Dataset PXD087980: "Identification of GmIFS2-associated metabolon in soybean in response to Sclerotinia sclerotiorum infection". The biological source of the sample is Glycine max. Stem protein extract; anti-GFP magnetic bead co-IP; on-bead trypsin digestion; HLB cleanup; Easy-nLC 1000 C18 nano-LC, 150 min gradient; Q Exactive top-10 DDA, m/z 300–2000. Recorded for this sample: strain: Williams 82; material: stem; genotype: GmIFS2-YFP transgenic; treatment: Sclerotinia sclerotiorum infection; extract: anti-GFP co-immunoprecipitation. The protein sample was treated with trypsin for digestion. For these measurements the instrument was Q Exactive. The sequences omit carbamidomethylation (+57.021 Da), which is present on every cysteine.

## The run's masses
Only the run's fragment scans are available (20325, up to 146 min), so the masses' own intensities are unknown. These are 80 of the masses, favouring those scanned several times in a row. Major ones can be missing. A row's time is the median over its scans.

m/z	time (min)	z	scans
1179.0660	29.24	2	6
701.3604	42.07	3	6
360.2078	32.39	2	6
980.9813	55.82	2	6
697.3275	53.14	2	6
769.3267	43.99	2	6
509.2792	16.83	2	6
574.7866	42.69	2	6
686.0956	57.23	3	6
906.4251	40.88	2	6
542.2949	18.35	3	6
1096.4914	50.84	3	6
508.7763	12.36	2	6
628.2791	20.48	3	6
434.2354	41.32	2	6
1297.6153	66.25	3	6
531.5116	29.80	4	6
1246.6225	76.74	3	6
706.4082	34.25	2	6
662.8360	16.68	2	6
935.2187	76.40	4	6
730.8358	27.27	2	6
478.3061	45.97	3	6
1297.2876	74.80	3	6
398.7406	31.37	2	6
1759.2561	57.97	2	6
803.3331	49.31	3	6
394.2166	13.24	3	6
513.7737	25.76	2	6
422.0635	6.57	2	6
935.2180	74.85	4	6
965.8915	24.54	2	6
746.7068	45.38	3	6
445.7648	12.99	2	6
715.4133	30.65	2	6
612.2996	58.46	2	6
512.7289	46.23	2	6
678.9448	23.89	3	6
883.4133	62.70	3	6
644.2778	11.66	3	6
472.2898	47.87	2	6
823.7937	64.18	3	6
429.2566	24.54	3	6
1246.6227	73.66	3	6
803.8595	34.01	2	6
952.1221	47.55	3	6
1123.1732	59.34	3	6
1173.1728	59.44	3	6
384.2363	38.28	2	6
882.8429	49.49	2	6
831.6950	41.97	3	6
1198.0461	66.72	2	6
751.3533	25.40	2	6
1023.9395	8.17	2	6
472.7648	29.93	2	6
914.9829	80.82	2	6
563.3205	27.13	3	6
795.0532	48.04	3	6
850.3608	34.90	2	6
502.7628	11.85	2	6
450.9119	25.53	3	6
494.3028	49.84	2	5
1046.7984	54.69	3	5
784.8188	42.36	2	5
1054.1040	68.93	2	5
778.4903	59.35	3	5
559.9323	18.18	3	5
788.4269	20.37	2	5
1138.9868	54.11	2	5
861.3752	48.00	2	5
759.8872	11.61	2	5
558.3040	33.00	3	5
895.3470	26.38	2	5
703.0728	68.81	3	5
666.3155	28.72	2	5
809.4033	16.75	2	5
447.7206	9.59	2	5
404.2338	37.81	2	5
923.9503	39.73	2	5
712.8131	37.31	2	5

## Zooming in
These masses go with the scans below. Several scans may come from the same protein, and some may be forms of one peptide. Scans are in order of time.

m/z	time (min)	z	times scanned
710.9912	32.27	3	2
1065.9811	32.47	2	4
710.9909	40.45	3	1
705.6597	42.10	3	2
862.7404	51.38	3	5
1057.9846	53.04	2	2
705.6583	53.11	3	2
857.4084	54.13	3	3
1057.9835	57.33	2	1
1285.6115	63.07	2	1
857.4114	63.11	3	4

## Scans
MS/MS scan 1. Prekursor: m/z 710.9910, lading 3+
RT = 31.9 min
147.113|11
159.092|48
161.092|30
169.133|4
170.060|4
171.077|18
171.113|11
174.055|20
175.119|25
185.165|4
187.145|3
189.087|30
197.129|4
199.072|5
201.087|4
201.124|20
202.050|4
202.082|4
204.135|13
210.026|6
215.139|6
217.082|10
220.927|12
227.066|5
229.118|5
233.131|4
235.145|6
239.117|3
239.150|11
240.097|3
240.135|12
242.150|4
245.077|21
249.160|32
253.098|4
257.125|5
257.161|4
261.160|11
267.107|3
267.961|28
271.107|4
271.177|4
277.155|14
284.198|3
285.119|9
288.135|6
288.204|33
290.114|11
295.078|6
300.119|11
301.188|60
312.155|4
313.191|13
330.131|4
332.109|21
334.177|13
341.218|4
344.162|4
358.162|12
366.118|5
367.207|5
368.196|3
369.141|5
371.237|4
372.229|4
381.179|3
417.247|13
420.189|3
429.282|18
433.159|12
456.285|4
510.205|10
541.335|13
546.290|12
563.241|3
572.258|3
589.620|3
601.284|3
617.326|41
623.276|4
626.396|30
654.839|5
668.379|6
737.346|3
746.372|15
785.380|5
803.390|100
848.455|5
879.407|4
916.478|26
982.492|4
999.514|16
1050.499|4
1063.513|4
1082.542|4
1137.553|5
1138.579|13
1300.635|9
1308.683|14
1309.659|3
Suggested sequence: WTNSTISM(ox)MM(ox)LGEAEEIR
Match probability: 55%
Other contenders: WTNSTISMM(ox)M(ox)LGEAEEIR [40%]
These differ only in where the modification sits.
Source protein: 2-hydroxyisoflavanone synthase (IFS2, Q9SWR5)
Identified fragments (first sequence): 159.092 W immonium; 175.119 y1; 271.177 y2-NH3; 288.135 b2; 288.204 y2; 330.131 internal EAE; 366.118 internal SM(ox)M; 417.247 y3; 546.290 y4; 617.326 y5; 746.372 y6; 785.380 y7-H2O; 803.390 y7; 916.478 y8; 999.514 y9-CH4SO; 1063.513 y9

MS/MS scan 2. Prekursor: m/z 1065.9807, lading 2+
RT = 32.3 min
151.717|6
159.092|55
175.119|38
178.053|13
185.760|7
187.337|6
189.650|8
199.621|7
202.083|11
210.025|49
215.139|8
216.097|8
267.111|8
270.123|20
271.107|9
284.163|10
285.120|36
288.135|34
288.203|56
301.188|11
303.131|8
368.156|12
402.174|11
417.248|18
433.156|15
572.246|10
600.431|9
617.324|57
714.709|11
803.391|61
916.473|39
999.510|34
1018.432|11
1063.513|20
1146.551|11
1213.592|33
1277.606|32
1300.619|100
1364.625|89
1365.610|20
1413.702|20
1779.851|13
Suggested sequence: WTNSTISM(ox)MM(ox)LGEAEEIR
Match probability: 70%
Other contenders: WTNSTISMM(ox)M(ox)LGEAEEIR [25%]
These differ only in where the modification sits.
Source protein: 2-hydroxyisoflavanone synthase (IFS2, Q9SWR5)
Identified fragments (first sequence): 159.092 W immonium; 175.119 y1; 202.083 internal NS; 215.139 internal TI; 216.097 internal TN; 270.123 b2-H2O; 285.120 internal TNS-H2O; 288.135 b2; 288.203 y2; 303.131 internal TNS; 402.174 b3; 417.248 y3; 572.246 b5-H2O; 617.324 y5; 803.391 y7; 916.473 y8; 999.510 y9-CH4SO; 1063.513 y9; 1364.625 y12-CH4SO

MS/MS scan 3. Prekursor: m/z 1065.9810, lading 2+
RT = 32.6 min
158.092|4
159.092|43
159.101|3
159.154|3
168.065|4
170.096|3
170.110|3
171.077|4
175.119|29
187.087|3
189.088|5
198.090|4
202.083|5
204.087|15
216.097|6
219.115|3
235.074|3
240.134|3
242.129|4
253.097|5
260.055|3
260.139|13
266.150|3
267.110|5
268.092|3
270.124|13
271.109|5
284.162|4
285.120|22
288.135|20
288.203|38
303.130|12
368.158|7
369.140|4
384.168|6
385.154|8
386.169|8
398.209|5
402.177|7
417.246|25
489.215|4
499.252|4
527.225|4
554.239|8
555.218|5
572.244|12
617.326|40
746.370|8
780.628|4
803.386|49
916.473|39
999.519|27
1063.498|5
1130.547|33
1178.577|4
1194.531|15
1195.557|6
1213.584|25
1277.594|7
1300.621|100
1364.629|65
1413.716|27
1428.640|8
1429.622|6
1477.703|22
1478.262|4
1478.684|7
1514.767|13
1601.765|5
Suggested sequence: WTNSTISM(ox)MM(ox)LGEAEEIR
Match probability: 85%
Other contenders: WTNSTISM(ox)M(ox)MLGEAEEIR [10%]
These differ only in where the modification sits.
Source protein: 2-hydroxyisoflavanone synthase (IFS2, Q9SWR5)
Identified fragments (first sequence): 158.092 y1-NH3; 159.092 W immonium; 171.077 internal ST-H2O; 175.119 y1; 189.088 internal ST; 202.083 internal NS; 216.097 internal TN; 235.074 internal SM(ox); 260.139 a2; 270.124 b2-H2O; 285.120 internal TNS-H2O; 288.135 b2; 288.203 y2; 303.130 internal TNS; 384.168 b3-H2O; 385.154 b3-NH3; 402.177 b3; 417.246 y3; 489.215 b4; 572.244 b5-H2O; 617.326 y5; 746.370 y6; 803.386 y7; 916.473 y8; 1063.498 y9; 1130.547 y10-CH4SO; 1277.594 y11-CH4SO; 1364.629 y12-CH4SO; 1477.703 y13-CH4SO

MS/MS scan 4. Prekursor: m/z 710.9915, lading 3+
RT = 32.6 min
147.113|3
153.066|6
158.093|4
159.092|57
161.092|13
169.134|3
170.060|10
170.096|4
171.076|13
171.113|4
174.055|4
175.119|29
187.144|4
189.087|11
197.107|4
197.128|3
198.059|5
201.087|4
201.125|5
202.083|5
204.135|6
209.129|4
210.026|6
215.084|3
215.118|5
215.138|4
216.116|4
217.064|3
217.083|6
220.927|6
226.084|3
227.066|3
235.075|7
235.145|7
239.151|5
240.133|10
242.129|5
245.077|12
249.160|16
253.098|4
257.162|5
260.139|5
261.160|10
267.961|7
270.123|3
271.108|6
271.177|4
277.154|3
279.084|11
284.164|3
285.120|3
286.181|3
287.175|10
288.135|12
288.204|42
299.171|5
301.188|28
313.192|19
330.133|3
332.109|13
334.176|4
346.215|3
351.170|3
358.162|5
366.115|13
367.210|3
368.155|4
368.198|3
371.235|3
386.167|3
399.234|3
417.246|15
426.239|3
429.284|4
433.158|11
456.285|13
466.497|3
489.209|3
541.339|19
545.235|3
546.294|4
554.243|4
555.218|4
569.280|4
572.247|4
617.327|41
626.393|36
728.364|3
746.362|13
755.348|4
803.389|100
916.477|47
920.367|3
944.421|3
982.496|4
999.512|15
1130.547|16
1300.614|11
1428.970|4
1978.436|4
Suggested sequence: WTNSTISM(ox)MM(ox)LGEAEEIR
Match probability: 45%
Other contenders: WTNSTISM(ox)M(ox)MLGEAEEIR [30%]; WTNSTISMM(ox)M(ox)LGEAEEIR [25%]
These differ only in where the modification sits.
Source protein: 2-hydroxyisoflavanone synthase (IFS2, Q9SWR5)
Identified fragments (first sequence): 158.093 y1-NH3; 159.092 W immonium; 161.092 internal ST-CO; 171.076 internal ST-H2O; 171.113 internal LG; 175.119 y1; 187.144 internal TI-CO; 189.087 internal ST; 197.128 internal TI-H2O; 201.087 internal EA; 201.125 internal IS; 202.083 internal NS; 209.129 y3 2+; 215.138 internal TI; 217.064 internal SM(ox)-H2O; 235.075 internal SM(ox); 260.139 a2; 270.123 b2-H2O; 271.177 y2-NH3; 279.084 internal M(ox)M; 288.135 b2; 288.204 y2; 330.133 internal EAE; 366.115 internal SM(ox)M; 399.234 y3-H2O; 417.246 y3; 489.209 b4; 546.294 y4; 572.247 b5-H2O; 617.327 y5; 728.364 y6-H2O; 746.362 y6; 803.389 y7; 916.477 y8; 999.512 y9-CH4SO; 1130.547 y10-CH4SO

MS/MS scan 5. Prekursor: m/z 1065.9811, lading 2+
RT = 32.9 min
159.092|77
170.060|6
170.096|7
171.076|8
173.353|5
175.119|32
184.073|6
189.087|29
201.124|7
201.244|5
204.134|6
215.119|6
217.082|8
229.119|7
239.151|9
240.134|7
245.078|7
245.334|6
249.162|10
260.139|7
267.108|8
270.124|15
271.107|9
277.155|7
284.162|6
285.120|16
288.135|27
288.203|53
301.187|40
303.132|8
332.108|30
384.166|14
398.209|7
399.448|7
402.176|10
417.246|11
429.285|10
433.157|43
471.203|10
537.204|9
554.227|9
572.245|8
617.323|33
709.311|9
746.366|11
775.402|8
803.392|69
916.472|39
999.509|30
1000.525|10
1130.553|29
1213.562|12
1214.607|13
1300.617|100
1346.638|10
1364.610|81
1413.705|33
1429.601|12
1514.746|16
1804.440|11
The same precursor as scan 3 and at about the same time. A modification may sit on another residue here, which would move the fragments between the two sites. The peaks in common include scan 3's b3, y1, y2, y3, y5, y6, y7 and y8.
Suggested sequence: WTNSTISM(ox)M(ox)MLGEAEEIR
Match probability: 50%
Other contenders: WTNSTISM(ox)MM(ox)LGEAEEIR [35%]; WTNSTISMM(ox)M(ox)LGEAEEIR [10%]
These differ only in where the modification sits.
Source protein: 2-hydroxyisoflavanone synthase (IFS2, Q9SWR5)
Identified fragments (first sequence): 159.092 W immonium; 175.119 y1; 260.139 a2; 270.124 b2-H2O; 285.120 internal TNS-H2O; 288.135 b2; 288.203 y2; 303.132 internal TNS; 384.166 b3-H2O; 402.176 b3; 417.246 y3; 471.203 b4-H2O; 572.245 b5-H2O; 617.323 y5; 746.366 y6; 803.392 y7; 916.472 y8; 1130.553 y10-CH4SO; 1364.610 y12-CH4SO

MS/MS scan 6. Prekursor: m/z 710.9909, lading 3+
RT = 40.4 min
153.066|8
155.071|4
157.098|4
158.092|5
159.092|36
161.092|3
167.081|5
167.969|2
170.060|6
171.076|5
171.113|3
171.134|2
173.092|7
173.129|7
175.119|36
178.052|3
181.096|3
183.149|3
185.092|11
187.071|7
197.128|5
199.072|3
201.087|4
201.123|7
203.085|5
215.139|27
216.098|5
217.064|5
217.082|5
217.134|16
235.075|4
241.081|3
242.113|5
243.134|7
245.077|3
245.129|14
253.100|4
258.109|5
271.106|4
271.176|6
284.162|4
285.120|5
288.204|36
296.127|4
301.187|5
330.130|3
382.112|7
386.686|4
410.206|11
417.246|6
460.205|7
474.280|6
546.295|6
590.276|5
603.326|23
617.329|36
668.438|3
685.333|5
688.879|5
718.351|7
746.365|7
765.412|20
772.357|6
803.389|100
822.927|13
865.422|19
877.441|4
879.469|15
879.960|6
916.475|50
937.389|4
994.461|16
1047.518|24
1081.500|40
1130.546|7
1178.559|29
The same neutral mass as scan 3, in a different charge state, but 8 min later. A modification may sit on another residue here, which would move the fragments between the two sites. The peaks in common include scan 3's y1, y2, y3, y5, y6, y7 and y8.
Suggested sequence: WTNSTISM(ox)M(ox)MLGEAEEIR
Match probability: 95%
Source protein: 2-hydroxyisoflavanone synthase (IFS2, Q9SWR5)
Identified fragments: 158.092 y1-NH3; 159.092 W immonium; 171.113 internal LG; 173.092 internal EA-CO; 173.129 internal IS-CO; 175.119 y1; 187.071 internal GE; 197.128 internal TI-H2O; 201.087 internal EA; 201.123 internal IS; 215.139 internal TI; 216.098 internal TN; 217.064 internal SM(ox)-H2O; 235.075 internal SM(ox); 243.134 internal EI; 258.109 internal GEA; 271.176 y2-NH3; 288.204 y2; 330.130 internal EAE; 382.112 internal SM(ox)M(ox); 417.246 y3; 546.295 y4; 617.329 y5; 685.333 b6-H2O; 746.365 y6; 772.357 b7-H2O; 803.389 y7; 916.475 y8; 1047.518 y9; 1130.546 y10-CH4SO

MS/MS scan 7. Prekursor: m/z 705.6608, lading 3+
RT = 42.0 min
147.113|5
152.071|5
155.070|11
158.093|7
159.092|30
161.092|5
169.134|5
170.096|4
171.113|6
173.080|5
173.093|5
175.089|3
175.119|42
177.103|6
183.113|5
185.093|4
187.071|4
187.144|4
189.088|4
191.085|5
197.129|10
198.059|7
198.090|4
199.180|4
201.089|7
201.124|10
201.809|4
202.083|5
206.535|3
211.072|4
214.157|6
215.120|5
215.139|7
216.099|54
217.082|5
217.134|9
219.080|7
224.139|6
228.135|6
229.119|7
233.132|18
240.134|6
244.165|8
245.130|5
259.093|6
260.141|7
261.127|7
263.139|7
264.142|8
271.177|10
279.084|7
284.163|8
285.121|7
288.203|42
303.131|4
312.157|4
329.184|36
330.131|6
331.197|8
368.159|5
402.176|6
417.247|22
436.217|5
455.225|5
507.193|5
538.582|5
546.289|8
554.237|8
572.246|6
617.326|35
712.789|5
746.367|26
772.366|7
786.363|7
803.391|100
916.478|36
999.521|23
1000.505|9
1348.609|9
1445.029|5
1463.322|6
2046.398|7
Suggested sequence: WTNSTISMMM(ox)LGEAEEIR
Match probability: 35%
Other contenders: WTNSTISMM(ox)MLGEAEEIR [35%]; WTNSTISM(ox)MMLGEAEEIR [30%]
These differ only in where the modification sits.
Source protein: 2-hydroxyisoflavanone synthase (IFS2, Q9SWR5)
Identified fragments (first sequence): 158.093 y1-NH3; 159.092 W immonium; 161.092 internal ST-CO; 171.113 internal LG; 173.093 internal EA-CO; 175.119 y1; 183.113 internal IS-H2O; 187.071 internal GE; 187.144 internal TI-CO; 189.088 internal ST; 191.085 internal SM-CO; 197.129 internal TI-H2O; 198.090 internal TN-H2O; 201.089 internal EA; 201.124 internal IS; 202.083 internal NS; 215.139 internal TI; 216.099 internal TN; 219.080 internal SM; 233.132 internal M(ox)L-CO; 259.093 internal EE; 260.141 a2; 261.127 internal M(ox)L; 271.177 y2-NH3; 279.084 internal MM(ox); 285.121 internal TNS-H2O; 288.203 y2; 303.131 internal TNS; 330.131 internal EAE; 402.176 b3; 417.247 y3; 546.289 y4; 572.246 b5-H2O; 617.326 y5; 746.367 y6; 772.366 b7-H2O; 786.363 y7-NH3; 803.391 y7; 916.478 y8

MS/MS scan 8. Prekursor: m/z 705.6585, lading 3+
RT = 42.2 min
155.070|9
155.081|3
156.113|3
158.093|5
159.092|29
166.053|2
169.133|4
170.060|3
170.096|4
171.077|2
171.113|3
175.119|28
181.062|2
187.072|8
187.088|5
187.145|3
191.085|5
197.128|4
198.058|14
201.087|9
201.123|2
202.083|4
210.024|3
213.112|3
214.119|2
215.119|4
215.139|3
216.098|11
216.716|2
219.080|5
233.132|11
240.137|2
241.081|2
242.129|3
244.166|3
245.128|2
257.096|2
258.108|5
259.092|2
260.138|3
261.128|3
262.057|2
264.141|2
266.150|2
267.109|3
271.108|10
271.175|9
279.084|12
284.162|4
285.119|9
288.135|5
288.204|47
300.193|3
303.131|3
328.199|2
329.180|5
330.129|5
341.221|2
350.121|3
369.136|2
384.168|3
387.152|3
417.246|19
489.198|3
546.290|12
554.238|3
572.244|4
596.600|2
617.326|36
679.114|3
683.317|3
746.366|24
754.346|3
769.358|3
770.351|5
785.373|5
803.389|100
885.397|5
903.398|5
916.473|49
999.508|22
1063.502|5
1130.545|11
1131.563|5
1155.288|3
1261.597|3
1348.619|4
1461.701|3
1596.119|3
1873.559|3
Compared with scan 3, this peptide measures about 15.99 Da lighter. Shared peaks include that scan's y1, y2, y3, y5, y6, y7, y8 and y9.
Suggested sequence: WTNSTISMMM(ox)LGEAEEIR
Match probability: 90%
Source protein: 2-hydroxyisoflavanone synthase (IFS2, Q9SWR5)
Identified fragments: 158.093 y1-NH3; 159.092 W immonium; 171.113 internal LG; 175.119 y1; 187.072 internal GE; 187.145 internal TI-CO; 191.085 internal SM-CO; 197.128 internal TI-H2O; 201.087 internal EA; 201.123 internal IS; 202.083 internal NS; 215.139 internal TI; 216.098 internal TN; 219.080 internal SM; 233.132 internal M(ox)L-CO; 241.081 internal EE-H2O; 258.108 internal GEA; 259.092 internal EE; 260.138 a2; 261.128 internal M(ox)L; 271.175 y2-NH3; 279.084 internal MM(ox); 285.119 internal TNS-H2O; 288.135 b2; 288.204 y2; 303.131 internal TNS; 330.129 internal EAE; 350.121 internal SMM; 384.168 b3-H2O; 387.152 internal GEAE; 417.246 y3; 546.290 y4; 572.244 b5-H2O; 617.326 y5; 746.366 y6; 754.346 y13-H2O 2+; 785.373 y7-H2O; 803.389 y7; 903.398 b8-H2O; 916.473 y8; 999.508 y9-CH4SO; 1063.502 y9; 1130.545 y10-CH4SO; 1261.597 y11-CH4SO; 1348.619 y12-CH4SO; 1461.701 y13-CH4SO

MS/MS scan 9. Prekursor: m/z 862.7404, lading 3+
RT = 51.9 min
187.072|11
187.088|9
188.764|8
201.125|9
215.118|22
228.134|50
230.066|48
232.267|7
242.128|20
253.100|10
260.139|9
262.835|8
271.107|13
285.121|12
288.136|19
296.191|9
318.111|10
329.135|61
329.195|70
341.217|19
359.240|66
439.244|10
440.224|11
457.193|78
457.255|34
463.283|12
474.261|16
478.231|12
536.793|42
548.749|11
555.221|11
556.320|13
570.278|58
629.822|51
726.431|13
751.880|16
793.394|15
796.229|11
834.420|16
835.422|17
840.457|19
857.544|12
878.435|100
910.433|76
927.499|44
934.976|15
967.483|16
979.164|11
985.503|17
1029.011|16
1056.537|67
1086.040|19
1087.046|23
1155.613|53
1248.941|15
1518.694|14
Suggested sequence: WTNSTISM(ox)M(ox)MLGEAEEIRDIAR
Match probability: 70%
Other contenders: WTNSTISM(ox)MM(ox)LGEAEEIRDIAR [10%]; WTNSTISMM(ox)M(ox)LGEAEEIRDIAR [10%]
These differ only in where the modification sits.
Source protein: 2-hydroxyisoflavanone synthase (IFS2, Q9SWR5)
Identified fragments (first sequence): 260.139 a2; 288.136 b2; 359.240 y3; 474.261 y4; 536.793 y9 2+; 629.822 y11 2+; 726.431 y6-NH3; 751.880 y13 2+

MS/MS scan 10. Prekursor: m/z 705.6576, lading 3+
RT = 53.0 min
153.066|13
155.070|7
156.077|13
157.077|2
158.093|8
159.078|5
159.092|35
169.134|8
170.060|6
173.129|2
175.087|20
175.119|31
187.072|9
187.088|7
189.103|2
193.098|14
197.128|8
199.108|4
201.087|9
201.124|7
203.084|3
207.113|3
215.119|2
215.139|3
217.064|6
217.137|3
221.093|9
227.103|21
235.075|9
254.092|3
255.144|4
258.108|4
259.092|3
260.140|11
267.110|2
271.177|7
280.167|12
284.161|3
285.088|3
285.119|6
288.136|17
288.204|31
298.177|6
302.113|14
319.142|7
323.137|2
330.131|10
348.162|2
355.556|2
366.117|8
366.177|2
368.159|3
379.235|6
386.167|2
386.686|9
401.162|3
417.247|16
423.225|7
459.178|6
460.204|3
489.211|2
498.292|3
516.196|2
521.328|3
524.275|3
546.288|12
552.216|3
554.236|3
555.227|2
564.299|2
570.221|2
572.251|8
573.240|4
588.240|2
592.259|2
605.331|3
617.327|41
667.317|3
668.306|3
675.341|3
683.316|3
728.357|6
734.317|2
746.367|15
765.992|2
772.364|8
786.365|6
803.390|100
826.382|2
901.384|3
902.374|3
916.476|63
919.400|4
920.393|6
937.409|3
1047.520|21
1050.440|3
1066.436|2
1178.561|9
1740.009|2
The same precursor as scan 8, but 11 min later. A modification may sit on another residue here, which would move the fragments between the two sites. The peaks in common include that scan's y1, y2, y3, y4, y5, y6, y7 and y8.
Suggested sequence: WTNSTISM(ox)MMLGEAEEIR
Match probability: 99%
Source protein: 2-hydroxyisoflavanone synthase (IFS2, Q9SWR5)
Identified fragments: 158.093 y1-NH3; 159.078 internal GE-CO; 159.092 W immonium; 173.129 internal IS-CO; 175.119 y1; 187.072 internal GE; 197.128 internal TI-H2O; 201.087 internal EA; 201.124 internal IS; 215.139 internal TI; 217.064 internal SM(ox)-H2O; 235.075 internal SM(ox); 258.108 internal GEA; 259.092 internal EE; 260.140 a2; 271.177 y2-NH3; 288.136 b2; 288.204 y2; 330.131 internal EAE; 348.162 internal ISM(ox); 366.117 internal SM(ox)M; 417.247 y3; 489.211 b4; 546.288 y4; 572.251 b5-H2O; 617.327 y5; 728.357 y6-H2O; 746.367 y6; 772.364 b7-H2O; 786.365 y7-NH3; 803.390 y7; 916.476 y8; 919.400 b8-H2O; 920.393 b8-NH3; 937.409 b8; 1047.520 y9; 1050.440 b9-H2O; 1178.561 y10

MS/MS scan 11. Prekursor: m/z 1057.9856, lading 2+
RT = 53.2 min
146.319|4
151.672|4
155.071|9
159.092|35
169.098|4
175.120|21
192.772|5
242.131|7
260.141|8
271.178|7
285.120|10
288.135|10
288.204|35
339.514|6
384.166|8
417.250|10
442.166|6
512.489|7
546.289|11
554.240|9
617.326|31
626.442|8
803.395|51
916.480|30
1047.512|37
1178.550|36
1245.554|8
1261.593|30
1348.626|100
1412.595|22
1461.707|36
The same neutral mass as scan 8, at another charge, but 11 min later. A modification may sit on another residue here, which would move the fragments between the two sites. Recurring here: scan 8's b2, y1, y2, y3, y4, y5, y7 and y8.
Suggested sequence: WTNSTISM(ox)MMLGEAEEIR
Match probability: 98%
Source protein: 2-hydroxyisoflavanone synthase (IFS2, Q9SWR5)
Identified fragments: 159.092 W immonium; 175.120 y1; 260.141 a2; 271.178 y2-NH3; 288.135 b2; 288.204 y2; 384.166 b3-H2O; 417.250 y3; 546.289 y4; 617.326 y5; 803.395 y7; 916.480 y8; 1047.512 y9; 1178.550 y10; 1261.593 y11-CH4SO; 1348.626 y12-CH4SO; 1412.595 y12; 1461.707 y13-CH4SO

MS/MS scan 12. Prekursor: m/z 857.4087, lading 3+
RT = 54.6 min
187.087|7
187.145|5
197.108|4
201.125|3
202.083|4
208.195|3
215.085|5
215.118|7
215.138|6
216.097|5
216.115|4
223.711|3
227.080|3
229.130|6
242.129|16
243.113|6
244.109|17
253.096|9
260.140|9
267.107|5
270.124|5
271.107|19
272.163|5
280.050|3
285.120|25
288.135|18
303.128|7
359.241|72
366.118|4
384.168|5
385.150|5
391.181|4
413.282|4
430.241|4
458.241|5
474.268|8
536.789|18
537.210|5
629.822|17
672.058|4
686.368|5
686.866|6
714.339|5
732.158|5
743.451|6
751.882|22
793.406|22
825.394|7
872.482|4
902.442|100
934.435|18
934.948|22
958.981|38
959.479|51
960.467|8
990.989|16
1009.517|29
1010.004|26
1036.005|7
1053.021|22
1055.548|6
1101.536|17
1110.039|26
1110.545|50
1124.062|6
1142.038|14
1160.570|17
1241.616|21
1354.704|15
Against scan 11, the neutral mass is about 455.25 Da heavier. Recurring here: that scan's b2. Moved by the same mass: that scan's y2 to 743.451 (y6 here), y3 to 872.482 (y7 here).
Suggested sequence: WTNSTISMM(ox)MLGEAEEIRDIAR
Match probability: 70%
Other contenders: WTNSTISM(ox)MMLGEAEEIRDIAR [20%]; WTNSTISMMM(ox)LGEAEEIRDIAR [5%]
These differ only in where the modification sits.
Source protein: 2-hydroxyisoflavanone synthase (IFS2, Q9SWR5)
Identified fragments (first sequence): 229.130 y2-NH3; 260.140 a2; 270.124 b2-H2O; 285.120 internal TNS-H2O; 288.135 b2; 303.128 internal TNS; 359.241 y3; 384.168 b3-H2O; 385.150 b3-NH3; 474.268 y4; 536.789 y9 2+; 629.822 y11 2+; 686.368 y12 2+; 686.866 y12 2+ isotope; 743.451 y6; 751.882 y13 2+; 793.406 y14-CH4SO 2+; 825.394 y14 2+; 872.482 y7; 902.442 y16-CH4SO 2+; 934.435 y16 2+; 958.981 y17-CH4SO 2+; 959.479 y17-CH4SO 2+ isotope; 990.989 y17 2+; 1055.548 y9-NH3; 1110.039 y20-CH4SO 2+; 1110.545 y20-CH4SO 2+ isotope; 1142.038 y20 2+; 1241.616 y11-NH3; 1354.704 y12-NH3

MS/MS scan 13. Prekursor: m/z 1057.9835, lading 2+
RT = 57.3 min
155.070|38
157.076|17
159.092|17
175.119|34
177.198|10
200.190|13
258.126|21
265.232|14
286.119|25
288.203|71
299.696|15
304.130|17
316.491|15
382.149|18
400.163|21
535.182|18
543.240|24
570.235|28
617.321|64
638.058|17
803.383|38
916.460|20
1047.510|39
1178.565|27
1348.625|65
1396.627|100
Same neutral mass as scan 8, at another charge, but 15 min later. A modification may sit on another residue here, which would move the fragments between the two sites. Recurring here: that scan's y1, y2, y5, y7 and y8.
Suggested sequence: W(ox)TNSTISMMMLGEAEEIR
Match probability: 98%
Source protein: 2-hydroxyisoflavanone synthase (IFS2, Q9SWR5)
Identified fragments: 159.092 W immonium; 175.119 y1; 286.119 b2-H2O; 288.203 y2; 304.130 b2; 400.163 b3-H2O; 617.321 y5; 803.383 y7; 916.460 y8; 1047.510 y9; 1178.565 y10; 1396.627 y12

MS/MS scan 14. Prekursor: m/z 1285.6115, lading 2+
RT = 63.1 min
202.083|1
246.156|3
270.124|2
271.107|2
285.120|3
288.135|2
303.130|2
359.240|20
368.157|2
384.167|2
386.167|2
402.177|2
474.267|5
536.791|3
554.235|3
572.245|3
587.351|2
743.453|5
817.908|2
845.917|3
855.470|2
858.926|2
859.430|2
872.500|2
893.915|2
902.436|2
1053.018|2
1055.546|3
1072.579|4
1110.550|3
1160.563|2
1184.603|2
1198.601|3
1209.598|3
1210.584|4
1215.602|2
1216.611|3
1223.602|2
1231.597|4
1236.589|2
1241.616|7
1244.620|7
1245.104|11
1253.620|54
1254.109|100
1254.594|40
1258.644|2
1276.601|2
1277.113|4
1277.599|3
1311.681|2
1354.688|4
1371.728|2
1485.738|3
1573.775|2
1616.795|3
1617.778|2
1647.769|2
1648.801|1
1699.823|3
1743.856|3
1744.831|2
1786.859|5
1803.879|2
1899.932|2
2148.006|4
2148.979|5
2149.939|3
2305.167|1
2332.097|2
Against scan 11, this peptide measures about 455.25 Da heavier. The peaks in common include scan 11's b2. Shifted by that mass: scan 11's y2 to 743.453 (y6 here), y3 to 872.500 (y7 here), y5 to 1072.579 (y9 here), y7 to 1258.644 (y11 here), y8 to 1371.728 (y12 here).
Suggested sequence: WTNSTISM(ox)MMLGEAEEIRDIAR
Match probability: 75%
Other contenders: WTNSTISMM(ox)MLGEAEEIRDIAR [15%]
These differ only in where the modification sits.
Source protein: 2-hydroxyisoflavanone synthase (IFS2, Q9SWR5)
Identified fragments (first sequence): 246.156 y2; 270.124 b2-H2O; 285.120 internal TNS-H2O; 288.135 b2; 303.130 internal TNS; 359.240 y3; 384.167 b3-H2O; 402.177 b3; 474.267 y4; 572.245 b5-H2O; 743.453 y6; 855.470 y7-NH3; 872.500 y7; 1055.546 y9-NH3; 1072.579 y9; 1184.603 y10-NH3; 1241.616 y11-NH3; 1258.644 y11; 1276.601 precursor-H2O 2+; 1277.113 precursor-H2O 2+ isotope; 1354.688 y12-NH3; 1371.728 y12; 1485.738 y13-NH3; 1616.795 y14-NH3; 1803.879 y16-CH4SO; 2332.097 b21-CH4SO

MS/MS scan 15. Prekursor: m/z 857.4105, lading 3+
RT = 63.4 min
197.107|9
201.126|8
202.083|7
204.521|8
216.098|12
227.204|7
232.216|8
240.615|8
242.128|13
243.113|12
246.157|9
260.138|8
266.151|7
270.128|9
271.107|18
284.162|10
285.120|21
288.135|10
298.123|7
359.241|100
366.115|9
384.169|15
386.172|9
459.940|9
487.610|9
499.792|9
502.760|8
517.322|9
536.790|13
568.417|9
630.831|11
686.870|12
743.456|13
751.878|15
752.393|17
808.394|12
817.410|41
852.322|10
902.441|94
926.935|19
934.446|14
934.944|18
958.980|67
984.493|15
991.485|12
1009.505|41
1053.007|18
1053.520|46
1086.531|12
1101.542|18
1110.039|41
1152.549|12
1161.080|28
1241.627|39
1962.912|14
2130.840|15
Suggested sequence: WTNSTISM(ox)MMLGEAEEIRDIAR
Match probability: 85%
Source protein: 2-hydroxyisoflavanone synthase (IFS2, Q9SWR5)
Identified fragments: 246.157 y2; 260.138 a2; 270.128 b2-H2O; 288.135 b2; 359.241 y3; 366.115 internal SM(ox)M; 384.169 b3-H2O; 536.790 y9 2+; 743.456 y6; 751.878 y13 2+; 808.394 y14-H2O 2+; 817.410 y14 2+; 902.441 y16-CH4SO 2+; 934.446 y16 2+; 934.944 y16 2+ isotope; 1241.627 y11-NH3

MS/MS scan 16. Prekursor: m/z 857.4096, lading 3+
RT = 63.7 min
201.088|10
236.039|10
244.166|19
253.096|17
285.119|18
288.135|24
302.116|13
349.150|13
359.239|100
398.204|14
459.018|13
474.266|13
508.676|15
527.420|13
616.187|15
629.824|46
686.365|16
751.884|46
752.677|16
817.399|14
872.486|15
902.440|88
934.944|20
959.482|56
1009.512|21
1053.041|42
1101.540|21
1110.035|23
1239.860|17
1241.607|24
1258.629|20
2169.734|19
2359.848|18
Same precursor as scan 15 and at about the same time. Shared peaks include scan 15's b2, y3, y13 2+ and y14 2+.
Suggested sequence: WTNSTISM(ox)MMLGEAEEIRDIAR
Match probability: 80%
Other contenders: WTNSTISMM(ox)MLGEAEEIRDIAR [5%]
These differ only in where the modification sits.
Source protein: 2-hydroxyisoflavanone synthase (IFS2, Q9SWR5)
Identified fragments (first sequence): 288.135 b2; 359.239 y3; 474.266 y4; 629.824 y11 2+; 686.365 y12 2+; 751.884 y13 2+; 817.399 y14 2+; 872.486 y7; 1241.607 y11-NH3; 1258.629 y11

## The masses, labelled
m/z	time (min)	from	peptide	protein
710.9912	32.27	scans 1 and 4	WTNSTISM(ox)MM(ox)LGEAEEIR (site uncertain)	IFS2
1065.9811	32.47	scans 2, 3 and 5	WTNSTISM(ox)MM(ox)LGEAEEIR (site uncertain)	IFS2
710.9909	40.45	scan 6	WTNSTISM(ox)M(ox)MLGEAEEIR	IFS2
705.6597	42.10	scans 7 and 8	WTNSTISMMM(ox)LGEAEEIR	IFS2
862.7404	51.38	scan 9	WTNSTISM(ox)M(ox)MLGEAEEIRDIAR (site uncertain)	IFS2
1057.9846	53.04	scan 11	WTNSTISM(ox)MMLGEAEEIR	IFS2
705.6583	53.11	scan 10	WTNSTISM(ox)MMLGEAEEIR	IFS2
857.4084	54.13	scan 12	WTNSTISMM(ox)MLGEAEEIRDIAR (site uncertain)	IFS2
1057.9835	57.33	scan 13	W(ox)TNSTISMMMLGEAEEIR	IFS2
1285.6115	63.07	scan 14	WTNSTISM(ox)MMLGEAEEIRDIAR (site uncertain)	IFS2
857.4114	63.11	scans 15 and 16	WTNSTISM(ox)MMLGEAEEIRDIAR	IFS2

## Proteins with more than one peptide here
- Scans 1, 2, 3, 4, 5, 6, 7, 8, 9, 10, 11, 12, 13, 14, 15 and 16: 2 peptides of 2-hydroxyisoflavanone synthase (IFS2, Q9SWR5). These scans cover residues 182-203 of its 521 residues.